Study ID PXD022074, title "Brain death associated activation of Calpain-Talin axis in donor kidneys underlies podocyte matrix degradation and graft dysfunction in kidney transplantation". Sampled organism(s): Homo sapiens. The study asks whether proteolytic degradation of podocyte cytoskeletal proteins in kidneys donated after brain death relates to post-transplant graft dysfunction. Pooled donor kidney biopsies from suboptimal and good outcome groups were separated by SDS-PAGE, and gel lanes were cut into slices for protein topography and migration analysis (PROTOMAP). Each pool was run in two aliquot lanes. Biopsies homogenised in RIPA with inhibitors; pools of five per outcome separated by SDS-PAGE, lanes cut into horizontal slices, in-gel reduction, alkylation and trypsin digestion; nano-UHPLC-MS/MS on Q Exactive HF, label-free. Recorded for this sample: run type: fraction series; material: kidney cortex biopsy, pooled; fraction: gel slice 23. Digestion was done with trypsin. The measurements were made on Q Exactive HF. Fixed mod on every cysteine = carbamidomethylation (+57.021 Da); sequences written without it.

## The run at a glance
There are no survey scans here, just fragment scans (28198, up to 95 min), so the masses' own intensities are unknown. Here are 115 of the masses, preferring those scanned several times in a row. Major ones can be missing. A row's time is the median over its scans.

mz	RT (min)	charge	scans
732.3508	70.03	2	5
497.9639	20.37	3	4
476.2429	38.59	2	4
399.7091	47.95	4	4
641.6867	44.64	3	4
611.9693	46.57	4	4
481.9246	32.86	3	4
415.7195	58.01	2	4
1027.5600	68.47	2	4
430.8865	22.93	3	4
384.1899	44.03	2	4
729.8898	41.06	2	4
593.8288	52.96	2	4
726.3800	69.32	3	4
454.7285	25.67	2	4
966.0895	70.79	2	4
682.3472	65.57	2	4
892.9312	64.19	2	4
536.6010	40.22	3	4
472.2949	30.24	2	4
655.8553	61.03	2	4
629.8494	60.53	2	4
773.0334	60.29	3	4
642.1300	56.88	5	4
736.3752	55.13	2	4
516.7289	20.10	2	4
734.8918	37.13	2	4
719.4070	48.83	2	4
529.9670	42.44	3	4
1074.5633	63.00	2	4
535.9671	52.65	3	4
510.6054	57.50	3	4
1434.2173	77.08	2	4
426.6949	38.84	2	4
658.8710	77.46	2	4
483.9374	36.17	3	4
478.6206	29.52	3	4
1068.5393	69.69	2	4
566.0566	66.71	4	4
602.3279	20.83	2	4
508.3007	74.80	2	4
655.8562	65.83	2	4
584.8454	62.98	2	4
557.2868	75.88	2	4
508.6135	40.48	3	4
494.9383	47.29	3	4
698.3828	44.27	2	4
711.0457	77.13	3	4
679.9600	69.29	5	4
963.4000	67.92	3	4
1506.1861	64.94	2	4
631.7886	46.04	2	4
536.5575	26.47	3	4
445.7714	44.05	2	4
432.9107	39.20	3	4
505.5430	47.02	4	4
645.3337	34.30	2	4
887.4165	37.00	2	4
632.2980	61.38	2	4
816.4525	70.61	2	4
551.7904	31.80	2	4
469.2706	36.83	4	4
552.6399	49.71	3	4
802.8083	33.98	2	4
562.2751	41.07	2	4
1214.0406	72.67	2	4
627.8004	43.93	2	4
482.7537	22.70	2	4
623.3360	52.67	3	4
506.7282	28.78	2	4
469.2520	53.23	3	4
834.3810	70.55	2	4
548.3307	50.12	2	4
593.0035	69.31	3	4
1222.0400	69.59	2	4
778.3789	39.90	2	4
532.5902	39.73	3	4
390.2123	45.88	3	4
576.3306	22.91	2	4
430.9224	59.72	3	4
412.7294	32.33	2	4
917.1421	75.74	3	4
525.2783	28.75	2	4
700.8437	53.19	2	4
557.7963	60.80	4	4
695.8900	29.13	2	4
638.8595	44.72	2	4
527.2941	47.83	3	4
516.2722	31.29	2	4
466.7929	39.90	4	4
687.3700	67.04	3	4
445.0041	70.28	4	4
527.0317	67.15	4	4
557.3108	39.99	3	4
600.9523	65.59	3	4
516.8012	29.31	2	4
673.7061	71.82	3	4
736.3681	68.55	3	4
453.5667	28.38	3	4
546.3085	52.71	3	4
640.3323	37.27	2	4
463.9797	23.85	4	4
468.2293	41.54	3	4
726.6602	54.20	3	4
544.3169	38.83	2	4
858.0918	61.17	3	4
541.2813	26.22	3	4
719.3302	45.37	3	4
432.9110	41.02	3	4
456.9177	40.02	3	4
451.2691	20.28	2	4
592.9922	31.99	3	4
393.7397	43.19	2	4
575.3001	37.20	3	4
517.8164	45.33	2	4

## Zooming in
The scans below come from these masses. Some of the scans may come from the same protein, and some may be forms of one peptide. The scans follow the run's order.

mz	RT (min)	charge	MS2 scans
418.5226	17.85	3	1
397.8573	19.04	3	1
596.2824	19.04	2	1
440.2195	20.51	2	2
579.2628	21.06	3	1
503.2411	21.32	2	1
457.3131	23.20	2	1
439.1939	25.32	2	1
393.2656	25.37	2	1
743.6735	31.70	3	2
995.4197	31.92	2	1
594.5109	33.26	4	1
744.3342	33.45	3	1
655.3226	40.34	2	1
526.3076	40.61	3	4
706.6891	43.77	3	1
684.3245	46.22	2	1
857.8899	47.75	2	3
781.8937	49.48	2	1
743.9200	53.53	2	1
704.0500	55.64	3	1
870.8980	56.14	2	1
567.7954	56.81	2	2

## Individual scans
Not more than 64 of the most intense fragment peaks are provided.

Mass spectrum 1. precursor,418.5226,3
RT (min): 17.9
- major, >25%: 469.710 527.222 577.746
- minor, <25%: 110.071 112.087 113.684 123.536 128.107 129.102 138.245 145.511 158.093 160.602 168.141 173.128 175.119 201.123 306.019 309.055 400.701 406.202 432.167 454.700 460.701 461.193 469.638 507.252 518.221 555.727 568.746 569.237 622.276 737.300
Explained peaks: y1 = 175.119 | y4 = 406.202 | y5 = 507.252 | y6 = 622.276 | y8++ = 469.710 | y9++ = 527.222 | y10++ = 577.746 | b2 = 201.123 | y1-NH3 = 158.093 | y8-H2O++ = 460.701 | y8-NH3++ = 461.193 | y9-H2O++ = 518.221 | y10-H2O++ = 568.746 | y10-NH3++ = 569.237 | a2 = 173.128 | DCR internal = 432.167 | immonium R-NH3 = 112.087
ID: VTDCRDTGSSR [0.99]

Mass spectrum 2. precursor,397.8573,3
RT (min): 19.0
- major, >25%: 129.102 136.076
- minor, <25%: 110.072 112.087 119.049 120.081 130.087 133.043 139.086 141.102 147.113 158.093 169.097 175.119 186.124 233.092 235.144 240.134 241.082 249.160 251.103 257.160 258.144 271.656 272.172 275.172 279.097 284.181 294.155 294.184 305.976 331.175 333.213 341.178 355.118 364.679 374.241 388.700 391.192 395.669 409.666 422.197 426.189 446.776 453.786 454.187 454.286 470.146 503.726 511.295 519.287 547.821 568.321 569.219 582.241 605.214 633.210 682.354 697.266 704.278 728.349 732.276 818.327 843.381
Explained peaks: y1 = 147.113 | y2 = 275.172 | y3 = 374.241 | y4 = 511.295 | y5 = 568.321 | y6 = 728.349 | y6++ = 364.679 | y7 = 843.381 | y7++ = 422.197 | y8++ = 503.726 | b2 = 186.124 | b7 = 818.327 | b7++ = 409.666 | y1-H2O = 129.102 | y1-NH3 = 130.087 | y2-H2O = 257.160 | y2-NH3 = 258.144 | b2-NH3 = 169.097 | b3-H2O = 331.175 | GHV internal = 294.155 | CGH internal = 355.118 | CGHV internal = 454.187 | DCGH internal = 470.146 | immonium H = 110.072 | immonium C(cam) = 133.043 | immonium Y = 136.076
ID: GKYDCGHVQK [0.99]

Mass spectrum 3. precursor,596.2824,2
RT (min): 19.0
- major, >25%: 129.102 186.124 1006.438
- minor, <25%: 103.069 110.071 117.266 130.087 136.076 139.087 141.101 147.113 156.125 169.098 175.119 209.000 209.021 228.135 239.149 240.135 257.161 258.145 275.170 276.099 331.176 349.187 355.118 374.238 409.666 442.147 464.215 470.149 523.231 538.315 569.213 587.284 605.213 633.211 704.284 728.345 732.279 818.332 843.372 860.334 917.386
Same neutral mass as scan 2, in a different charge state and at about the same time. Recurring here: scan 2's b2, b7, b7++, y1, y2, y3, y6 and y7.
Explained peaks: y1 = 147.113 | y2 = 275.170 | y3 = 374.238 | y6 = 728.345 | y7 = 843.372 | y8 = 1006.438 | b2 = 186.124 | b3 = 349.187 | b4 = 464.215 | b7 = 818.332 | b7++ = 409.666 | b8 = 917.386 | b9++ = 523.231 | y1-H2O = 129.102 | y1-NH3 = 130.087 | y2-H2O = 257.161 | y2-NH3 = 258.145 | b2-NH3 = 169.098 | b3-H2O = 331.176 | precursor-H2O++ = 587.284 | VQ internal = 228.135 | CGH internal = 355.118 | immonium H = 110.071 | immonium Y = 136.076
ID: GKYDCGHVQK [0.99]

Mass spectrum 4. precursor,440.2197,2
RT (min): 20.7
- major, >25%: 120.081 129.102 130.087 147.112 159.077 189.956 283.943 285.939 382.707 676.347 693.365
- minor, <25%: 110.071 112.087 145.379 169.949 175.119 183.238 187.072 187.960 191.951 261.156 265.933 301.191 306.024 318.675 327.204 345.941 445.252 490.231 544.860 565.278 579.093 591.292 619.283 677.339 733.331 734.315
Explained peaks: y1 = 147.112 | y2 = 261.156 | y5 = 693.365 | y6++ = 382.707 | b2 = 187.072 | b4 = 490.231 | b5 = 619.283 | b6 = 733.331 | y1-H2O = 129.102 | y1-NH3 = 130.087 | y5-NH3 = 676.347 | a2 = 159.077 | a5 = 591.292 | immonium R-NH3 = 112.087 | immonium F = 120.081
ID: DAFRENK [0.95]

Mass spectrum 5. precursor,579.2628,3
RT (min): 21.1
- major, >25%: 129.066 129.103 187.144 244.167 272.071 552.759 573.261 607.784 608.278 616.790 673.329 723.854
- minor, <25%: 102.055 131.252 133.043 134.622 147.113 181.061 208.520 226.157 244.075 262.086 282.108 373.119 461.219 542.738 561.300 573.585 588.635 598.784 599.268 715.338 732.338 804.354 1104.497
Explained peaks: y1 = 147.113 | y2 = 244.167 | y4 = 461.219 | y6 = 732.338 | y9 = 1104.497 | y9++ = 552.759 | y10++ = 616.790 | y11++ = 673.329 | y12++ = 723.854 | y1-H2O = 129.103 | y2-H2O = 226.157 | y10-H2O++ = 607.784 | y10-NH3++ = 608.278 | y12-NH3++ = 715.338 | b2-H2O = 272.071 | b3-H2O = 373.119 | a1 = 102.055 | a2 = 262.086 | precursor-H2O+++ = 573.261 | precursor-NH3+++ = 573.585 | immonium C(cam) = 133.043
ID: ECTIQEKDRDGCPK [0.99]

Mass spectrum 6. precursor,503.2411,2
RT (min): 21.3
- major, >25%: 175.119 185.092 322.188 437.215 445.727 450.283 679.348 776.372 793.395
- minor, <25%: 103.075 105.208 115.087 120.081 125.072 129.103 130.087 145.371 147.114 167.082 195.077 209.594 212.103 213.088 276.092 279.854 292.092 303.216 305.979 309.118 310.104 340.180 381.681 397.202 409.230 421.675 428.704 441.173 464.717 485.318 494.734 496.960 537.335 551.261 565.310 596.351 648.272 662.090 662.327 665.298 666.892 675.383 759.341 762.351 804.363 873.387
Explained peaks: y1 = 147.114 | y2 = 303.216 | y3 = 450.283 | y4 = 565.310 | y5 = 679.348 | y5++ = 340.180 | y6 = 793.395 | y6++ = 397.202 | y7++ = 445.727 | b2 = 213.088 | b4 = 441.173 | y1-H2O = 129.103 | y1-NH3 = 130.087 | y5-NH3 = 662.327 | y6-NH3 = 776.372 | y7-NH3++ = 437.215 | b2-H2O = 195.077 | b3-H2O = 309.118 | b3-NH3 = 310.104 | b7-NH3++ = 421.675 | a2 = 185.092 | precursor-NH3++ = 494.734 | PN internal = 212.103 | immonium F = 120.081
ID: DPNNDFRK [0.99]

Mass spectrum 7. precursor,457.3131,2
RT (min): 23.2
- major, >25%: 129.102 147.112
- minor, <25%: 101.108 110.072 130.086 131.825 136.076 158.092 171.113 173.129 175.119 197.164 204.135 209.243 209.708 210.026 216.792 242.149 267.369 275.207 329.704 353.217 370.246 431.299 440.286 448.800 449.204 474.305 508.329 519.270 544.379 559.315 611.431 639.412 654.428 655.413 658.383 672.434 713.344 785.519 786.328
Explained peaks: y1 = 147.112 | y2 = 275.207 | y4 = 431.299 | y5 = 544.379 | y6 = 672.434 | y7 = 785.519 | b3 = 370.246 | b6 = 639.412 | y1-H2O = 129.102 | y1-NH3 = 130.086 | y6-NH3 = 655.413 | b3-NH3 = 353.217 | a1 = 101.108 | precursor-NH3++ = 448.800
ID: KLQIGVKK [0.99]

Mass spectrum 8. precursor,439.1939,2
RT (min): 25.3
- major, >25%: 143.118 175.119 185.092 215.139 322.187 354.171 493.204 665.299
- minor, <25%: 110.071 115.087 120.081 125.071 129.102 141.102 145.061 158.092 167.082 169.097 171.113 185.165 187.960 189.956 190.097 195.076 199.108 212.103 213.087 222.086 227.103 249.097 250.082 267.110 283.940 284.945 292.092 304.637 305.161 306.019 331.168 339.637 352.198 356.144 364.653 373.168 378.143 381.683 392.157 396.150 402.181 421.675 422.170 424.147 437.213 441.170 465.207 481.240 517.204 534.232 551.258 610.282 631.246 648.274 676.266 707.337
Compared with scan 6, the neutral mass is about 128.09 Da lighter. Shared peaks include that scan's b2 and b4. Shifted by that mass: that scan's y2 to 175.119 (y1 here), y3 to 322.187 (y2 here), y4 to 437.213 (y3 here), y5 to 551.258 (y4 here), y6 to 665.299 (y5 here).
Explained peaks: y1 = 175.119 | y2 = 322.187 | y3 = 437.213 | y4 = 551.258 | y5 = 665.299 | y6++ = 381.683 | b2 = 213.087 | b4 = 441.170 | y1-NH3 = 158.092 | y2-NH3 = 305.161 | y4-NH3 = 534.232 | y5-NH3 = 648.274 | y6-NH3++ = 373.168 | b2-H2O = 195.076 | b4-NH3 = 424.147 | a2 = 185.092 | PN internal = 212.103 | immonium F = 120.081
ID: DPNNDFR [0.99]

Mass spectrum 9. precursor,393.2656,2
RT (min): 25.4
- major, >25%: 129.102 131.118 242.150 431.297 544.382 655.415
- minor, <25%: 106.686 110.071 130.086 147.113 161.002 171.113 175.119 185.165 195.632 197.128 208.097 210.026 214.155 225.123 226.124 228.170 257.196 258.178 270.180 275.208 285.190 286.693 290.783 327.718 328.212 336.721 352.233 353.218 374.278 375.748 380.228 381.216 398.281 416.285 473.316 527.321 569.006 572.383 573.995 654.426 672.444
Against scan 7, the neutral mass is about 128.10 Da lighter. The peaks in common include that scan's y1, y2, y4, y5 and y6. Moved by the same mass: that scan's b3 to 242.150 (b2 here).
Explained peaks: y1 = 147.113 | y2 = 275.208 | y3 = 374.278 | y4 = 431.297 | y5 = 544.382 | y6 = 672.444 | y6++ = 336.721 | b2 = 242.150 | y1-H2O = 129.102 | y1-NH3 = 130.086 | y2-H2O = 257.196 | y2-NH3 = 258.178 | y6-NH3 = 655.415 | y6-NH3++ = 328.212 | b2-NH3 = 225.123 | a2 = 214.155 | IG internal = 171.113 | VK internal = 228.170 | IGV internal = 270.180 | GVK internal = 285.190 | b2-NH3 13C = 226.124
ID: LQIGVKK [0.99]

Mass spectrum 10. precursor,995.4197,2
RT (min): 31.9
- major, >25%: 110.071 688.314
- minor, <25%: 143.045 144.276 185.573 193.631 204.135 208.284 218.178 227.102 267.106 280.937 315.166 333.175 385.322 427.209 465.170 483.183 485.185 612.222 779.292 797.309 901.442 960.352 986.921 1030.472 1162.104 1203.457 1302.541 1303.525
Explained peaks: y2 = 204.135 | y3 = 333.175 | y6 = 688.314 | y8 = 901.442 | y9 = 1030.472 | b4 = 483.183 | b5 = 612.222 | b7 = 797.309 | b10 = 1203.457 | b11 = 1302.541 | y3-H2O = 315.166 | b4-H2O = 465.170 | b7-H2O = 779.292 | precursor-NH3++ = 986.921 | PE internal = 227.102 | PEEE internal = 485.185 | immonium H = 110.071
ID: (ac)-SSEHENAYENVPEEEGK [0.85]

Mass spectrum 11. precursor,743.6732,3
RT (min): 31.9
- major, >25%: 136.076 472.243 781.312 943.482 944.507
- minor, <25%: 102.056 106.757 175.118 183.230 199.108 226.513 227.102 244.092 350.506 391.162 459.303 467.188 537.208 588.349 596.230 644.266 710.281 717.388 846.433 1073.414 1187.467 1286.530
Explained peaks: y1 = 175.118 | y4 = 459.303 | y5 = 588.349 | y6 = 717.388 | y7 = 846.433 | y8 = 943.482 | y8++ = 472.243 | b4 = 467.188 | b5 = 596.230 | b6 = 710.281 | b7 = 781.312 | b7++ = 391.162 | b9 = 1073.414 | b9++ = 537.208 | b10 = 1187.467 | b11 = 1286.530 | PE-CO internal = 199.108 | PE internal = 227.102 | EN internal = 244.092 | immonium E = 102.056 | immonium Y = 136.076
ID: (+26)-SSEHENAYENVPEEEGKVR [0.85]

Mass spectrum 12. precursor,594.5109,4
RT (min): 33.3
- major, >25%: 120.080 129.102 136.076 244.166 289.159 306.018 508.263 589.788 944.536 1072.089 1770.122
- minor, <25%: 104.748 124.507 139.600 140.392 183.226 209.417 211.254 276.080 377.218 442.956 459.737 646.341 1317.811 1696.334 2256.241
Explained peaks: y2 = 289.159 | y7++ = 459.737 | y8++ = 508.263 | y9++ = 589.788 | y10++ = 646.341 | immonium F = 120.080 | immonium Y = 136.076
ID: FCQECNNMLYPKEDKENR [0.90]

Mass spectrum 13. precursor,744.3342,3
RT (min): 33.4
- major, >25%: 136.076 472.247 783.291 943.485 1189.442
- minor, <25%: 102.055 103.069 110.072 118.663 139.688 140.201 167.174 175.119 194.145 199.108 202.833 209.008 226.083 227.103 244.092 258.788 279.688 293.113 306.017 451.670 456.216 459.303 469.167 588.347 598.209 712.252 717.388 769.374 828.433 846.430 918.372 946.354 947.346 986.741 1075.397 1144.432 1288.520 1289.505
Against scan 11, the neutral mass is about 1.98 Da heavier. Shared peaks include scan 11's y1, y4, y5, y6, y7, y8 and y8++. Moved by the same mass: scan 11's b4 to 469.167, b5 to 598.209, b6 to 712.252, b7 to 783.291, b9 to 1075.397.
Explained peaks: y1 = 175.119 | y4 = 459.303 | y5 = 588.347 | y6 = 717.388 | y7 = 846.430 | y8 = 943.485 | y8++ = 472.247 | b4 = 469.167 | b5 = 598.209 | b6 = 712.252 | b7 = 783.291 | b8 = 946.354 | b9 = 1075.397 | b10 = 1189.442 | b4-H2O++ = 226.083 | PE-CO internal = 199.108 | PE internal = 227.103 | EN internal = 244.092 | YE internal = 293.113 | immonium E = 102.055 | immonium H = 110.072 | immonium Y = 136.076
ID: (fo)-SSEHENAYENVPEEEGKVR [0.50]; SS(fo)EHENAYENVPEEEGKVR [0.20]; S(fo)SEHENAYENVPEEEGKVR [0.20]

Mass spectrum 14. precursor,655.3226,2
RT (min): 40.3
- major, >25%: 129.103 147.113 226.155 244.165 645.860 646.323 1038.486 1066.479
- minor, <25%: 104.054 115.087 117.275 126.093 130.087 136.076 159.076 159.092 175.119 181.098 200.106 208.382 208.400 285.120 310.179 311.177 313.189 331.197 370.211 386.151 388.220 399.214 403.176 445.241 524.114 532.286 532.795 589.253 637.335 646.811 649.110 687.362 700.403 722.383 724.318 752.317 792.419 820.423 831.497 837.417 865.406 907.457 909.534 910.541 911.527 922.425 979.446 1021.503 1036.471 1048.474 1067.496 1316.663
Explained peaks: y1 = 147.113 | y2 = 244.165 | y3 = 331.197 | y4 = 388.220 | y5 = 445.241 | y9++ = 532.286 | b3 = 403.176 | b4 = 589.253 | b5 = 752.317 | b6 = 865.406 | b7 = 922.425 | b8 = 979.446 | b9 = 1066.479 | y1-H2O = 129.103 | y1-NH3 = 130.087 | y2-H2O = 226.155 | y3-H2O = 313.189 | y4-H2O = 370.211 | b3-NH3 = 386.151 | b9-H2O = 1048.474 | a9 = 1038.486 | precursor-H2O++ = 646.323 | precursor-NH3++ = 646.811 | immonium M = 104.054 | immonium Y = 136.076 | immonium W = 159.092
ID: MDRWYLGGSPK [0.99]

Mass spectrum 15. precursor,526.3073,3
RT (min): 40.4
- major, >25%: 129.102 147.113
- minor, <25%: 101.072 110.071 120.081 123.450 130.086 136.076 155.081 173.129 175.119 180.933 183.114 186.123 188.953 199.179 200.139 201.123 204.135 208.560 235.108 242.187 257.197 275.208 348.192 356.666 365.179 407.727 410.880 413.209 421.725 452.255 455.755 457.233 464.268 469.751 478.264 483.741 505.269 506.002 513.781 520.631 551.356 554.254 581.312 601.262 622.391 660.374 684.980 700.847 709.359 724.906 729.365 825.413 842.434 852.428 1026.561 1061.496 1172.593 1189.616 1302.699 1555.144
Explained peaks: no ion series assigned
ID: no reliable match

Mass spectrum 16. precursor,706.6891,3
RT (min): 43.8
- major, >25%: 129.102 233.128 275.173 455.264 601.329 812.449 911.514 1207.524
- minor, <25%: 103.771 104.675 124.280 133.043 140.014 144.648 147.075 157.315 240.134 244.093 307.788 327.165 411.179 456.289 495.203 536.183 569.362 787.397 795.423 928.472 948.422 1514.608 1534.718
Explained peaks: y1 = 147.075 | y2 = 275.173 | y5 = 601.329 | y7 = 787.397 | y10 = 1207.524 | b5 = 569.362 | b7 = 812.449 | b8 = 911.514 | b7-NH3 = 795.423 | EN internal = 244.093 | PTQ internal = 327.165 | immonium C(cam) = 133.043
ID: KDLLVENVPYCDAPTQKQ [0.90]

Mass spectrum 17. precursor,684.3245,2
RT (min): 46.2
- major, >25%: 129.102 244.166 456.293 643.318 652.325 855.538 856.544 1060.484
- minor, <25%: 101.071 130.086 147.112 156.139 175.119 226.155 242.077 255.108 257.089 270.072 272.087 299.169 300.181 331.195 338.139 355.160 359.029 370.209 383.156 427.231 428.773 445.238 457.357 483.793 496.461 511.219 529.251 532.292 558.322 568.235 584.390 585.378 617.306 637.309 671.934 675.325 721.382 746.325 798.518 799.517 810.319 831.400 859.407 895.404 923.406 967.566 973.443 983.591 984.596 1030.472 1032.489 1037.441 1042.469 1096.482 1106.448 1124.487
Compared with scan 14, this peptide measures about 58.00 Da heavier. The peaks in common include scan 14's y1, y2, y3, y5 and y9++. Shifted by that mass: that scan's b5 to 810.319, b6 to 923.406, b8 to 1037.441, b9 to 1124.487.
Explained peaks: y1 = 147.112 | y2 = 244.166 | y3 = 331.195 | y5 = 445.238 | y6 = 558.322 | y7 = 721.382 | y9++ = 532.292 | b5 = 810.319 | b6 = 923.406 | b8 = 1037.441 | b9 = 1124.487 | y1-H2O = 129.102 | y1-NH3 = 130.086 | y2-H2O = 226.155 | y4-H2O = 370.209 | y5-H2O = 427.231 | b5-CH4SO = 746.325 | b6-CH4SO = 859.407 | b8-CH4SO = 973.443 | b9-CH4SO = 1060.484 | a6 = 895.404 | a9 = 1096.482 | precursor-CH4SO++ = 652.325 | precursor-H2O++ = 675.325
ID: (ac)-M(ox)DRWYLGGSPK [0.99]

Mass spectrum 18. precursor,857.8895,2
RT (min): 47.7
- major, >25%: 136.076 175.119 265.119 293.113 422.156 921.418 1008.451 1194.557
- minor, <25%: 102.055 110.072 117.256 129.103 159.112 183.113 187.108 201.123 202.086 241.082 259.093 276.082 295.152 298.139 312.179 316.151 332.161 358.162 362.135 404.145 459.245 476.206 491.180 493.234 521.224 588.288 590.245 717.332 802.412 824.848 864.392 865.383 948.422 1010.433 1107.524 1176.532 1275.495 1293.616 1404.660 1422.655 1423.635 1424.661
Explained peaks: y1 = 175.119 | y2 = 312.179 | y3 = 459.245 | y4 = 588.288 | y5 = 717.332 | y6 = 864.392 | y7 = 921.418 | y8 = 1008.451 | y9 = 1107.524 | y10 = 1194.557 | y11 = 1293.616 | y12 = 1422.655 | b2 = 293.113 | b3 = 422.156 | b4 = 521.224 | y2-NH3 = 295.152 | y10-H2O = 1176.532 | y12-H2O = 1404.660 | b3-H2O = 404.145 | b5-H2O = 590.245 | a2 = 265.119 | VS-CO internal = 159.112 | VS internal = 187.108 | EE-H2O internal = 241.082 | EE internal = 259.093 | EVS-H2O internal = 298.139 | EVS internal = 316.151 | EEV internal = 358.162 | immonium E = 102.055 | immonium H = 110.072 | immonium Y = 136.076
ID: YEEVSVSGFEEFHR [0.99]

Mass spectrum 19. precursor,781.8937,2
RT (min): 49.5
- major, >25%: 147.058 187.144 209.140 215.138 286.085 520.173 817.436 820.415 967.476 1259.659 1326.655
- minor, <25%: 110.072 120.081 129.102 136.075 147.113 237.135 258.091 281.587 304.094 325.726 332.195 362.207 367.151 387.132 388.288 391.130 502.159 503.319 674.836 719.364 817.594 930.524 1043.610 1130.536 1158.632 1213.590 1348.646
Explained peaks: y1 = 147.113 | y4 = 332.195 | y8 = 719.364 | y9 = 820.415 | y10 = 967.476 | y11 = 1130.536 | y13 = 1348.646 | y13++ = 674.836 | b2 = 215.138 | b3 = 362.207 | y1-H2O = 129.102 | b11-H2O = 1213.590 | a2 = 187.144 | immonium F = 120.081 | immonium Y = 136.075
ID: TIFAYFTGSKDAGGK [0.99]

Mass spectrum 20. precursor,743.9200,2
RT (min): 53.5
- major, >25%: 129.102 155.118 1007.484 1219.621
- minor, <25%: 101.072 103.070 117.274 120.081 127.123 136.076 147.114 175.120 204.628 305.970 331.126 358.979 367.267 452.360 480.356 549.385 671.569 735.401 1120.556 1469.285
Explained peaks: y1 = 175.120 | y9 = 1007.484 | y10 = 1120.556 | y11 = 1219.621 | b1 = 155.118 | b3 = 367.267 | b4 = 480.356 | a1 = 127.123 | a4 = 452.360 | precursor-NH3++ = 735.401 | immonium Y = 136.076
ID: (+26)-KLVIPSELGYGER [0.35]

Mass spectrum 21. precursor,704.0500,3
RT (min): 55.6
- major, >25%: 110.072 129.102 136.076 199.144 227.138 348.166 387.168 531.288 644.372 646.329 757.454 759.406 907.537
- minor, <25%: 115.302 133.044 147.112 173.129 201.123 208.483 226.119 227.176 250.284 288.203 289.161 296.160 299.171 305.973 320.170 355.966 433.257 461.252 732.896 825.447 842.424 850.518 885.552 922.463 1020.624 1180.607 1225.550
Explained peaks: y2 = 289.161 | y4 = 531.288 | y5 = 644.372 | y6 = 757.454 | y7 = 885.552 | y12++ = 732.896 | y14++ = 825.447 | b3 = 348.166 | b4 = 461.252 | b6 = 646.329 | b7 = 759.406 | b8 = 922.463 | a3 = 320.170 | a4 = 433.257 | LI internal = 227.176 | IGQ internal = 299.171 | immonium H = 110.072 | immonium Y = 136.076
ID: (pyro)-QVHIGQLYSTDKLIIENR [0.99]

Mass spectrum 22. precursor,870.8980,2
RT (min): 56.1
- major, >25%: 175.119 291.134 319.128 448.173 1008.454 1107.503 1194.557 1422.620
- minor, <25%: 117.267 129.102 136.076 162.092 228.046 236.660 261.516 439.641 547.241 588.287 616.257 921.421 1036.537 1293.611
Relative to scan 18, this peptide measures about 26.02 Da heavier. Shared peaks include that scan's y1, y4, y7, y8, y10 and y11. Moved by the same mass: that scan's b2 to 319.128, b3 to 448.173, b4 to 547.241.
Explained peaks: y1 = 175.119 | y4 = 588.287 | y7 = 921.421 | y8 = 1008.454 | y10 = 1194.557 | y11 = 1293.611 | b2 = 319.128 | b3 = 448.173 | b4 = 547.241 | b5-H2O = 616.257 | a1 = 162.092 | a2 = 291.134 | immonium Y = 136.076
ID: (+26)-YEEVSVSGFEEFHR [0.85]

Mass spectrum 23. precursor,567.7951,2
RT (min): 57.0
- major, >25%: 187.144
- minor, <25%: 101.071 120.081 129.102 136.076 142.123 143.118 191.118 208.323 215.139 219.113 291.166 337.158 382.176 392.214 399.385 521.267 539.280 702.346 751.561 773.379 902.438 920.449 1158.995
Relative to scan 19, the neutral mass is about 428.20 Da lighter. The peaks in common include scan 19's b2. Moved by the same mass: that scan's y8 to 291.166 (y3 here), y9 to 392.214 (y4 here), y10 to 539.280 (y5 here), y11 to 702.346 (y6 here), y13 to 920.449 (y8 here).
Explained peaks: y3 = 291.166 | y4 = 392.214 | y5 = 539.280 | y6 = 702.346 | y7 = 773.379 | y8 = 920.449 | b2 = 215.139 | y1-H2O = 129.102 | y5-H2O = 521.267 | y8-H2O = 902.438 | a2 = 187.144 | FA-CO internal = 191.118 | FA internal = 219.113 | FAY internal = 382.176 | immonium F = 120.081 | immonium Y = 136.076
ID: TIFAYFTGSK [0.99]

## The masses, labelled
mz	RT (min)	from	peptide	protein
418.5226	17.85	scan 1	VTDCRDTGSSR	RNASE4
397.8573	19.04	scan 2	GKYDCGHVQK	MRPS12
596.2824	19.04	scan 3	GKYDCGHVQK	MRPS12
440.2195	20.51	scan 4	DAFRENK	LYRM4
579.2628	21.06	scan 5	ECTIQEKDRDGCPK	PHF5A
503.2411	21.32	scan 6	DPNNDFRK	TXNDC17
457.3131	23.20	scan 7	KLQIGVKK	FKBP2
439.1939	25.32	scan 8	DPNNDFR	TXNDC17
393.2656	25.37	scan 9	LQIGVKK	FKBP2
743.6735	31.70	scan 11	(+26)-SSEHENAYENVPEEEGKVR	PDZK1IP1
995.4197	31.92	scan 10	(ac)-SSEHENAYENVPEEEGK	PDZK1IP1
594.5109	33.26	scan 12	FCQECNNMLYPKEDKENR	POLR2I
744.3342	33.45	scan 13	(fo)-SSEHENAYENVPEEEGKVR (site uncertain)	PDZK1IP1
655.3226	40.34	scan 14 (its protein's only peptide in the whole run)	MDRWYLGGSPK	FXYD2 (rests on one peptide)
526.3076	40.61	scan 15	unknown	-
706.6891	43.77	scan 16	KDLLVENVPYCDAPTQKQ	LYRM7
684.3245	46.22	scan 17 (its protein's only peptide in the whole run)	(ac)-M(ox)DRWYLGGSPK	FXYD2 (rests on one peptide)
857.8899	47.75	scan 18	YEEVSVSGFEEFHR	TXNDC17
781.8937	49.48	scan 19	TIFAYFTGSKDAGGK	TXNDC17
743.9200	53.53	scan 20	(+26)-KLVIPSELGYGER (only a guess)	FKBP2, if the peptide is right
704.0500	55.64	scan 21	(pyro)-QVHIGQLYSTDKLIIENR	LYRM4
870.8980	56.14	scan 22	(+26)-YEEVSVSGFEEFHR	TXNDC17
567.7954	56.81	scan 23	TIFAYFTGSK	TXNDC17

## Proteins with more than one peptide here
- Scans 4 and 21: 2 peptides of LYR motif-containing protein 4 (LYRM4, Q9HD34). These scans cover residues 38-44 and 69-86 of its 91 residues.
- Scans 6, 8, 18, 19, 22 and 23: 5 peptides of Thioredoxin domain-containing protein 17 (TXNDC17, Q9BRA2). These scans cover residues 4-17, 26-40 and 79-86 of its 123 residues.
- Scans 7 and 9: 2 peptides of Peptidyl-prolyl cis-trans isomerase FKBP2 (FKBP2, P26885). These scans cover residues 30-37 of its 142 residues. Scan 20 may belong here too.
- Scans 10, 11 and 13: 2 peptides of PDZK1-interacting protein 1 (PDZK1IP1, Q13113). These scans cover residues 92-110 of its 114 residues.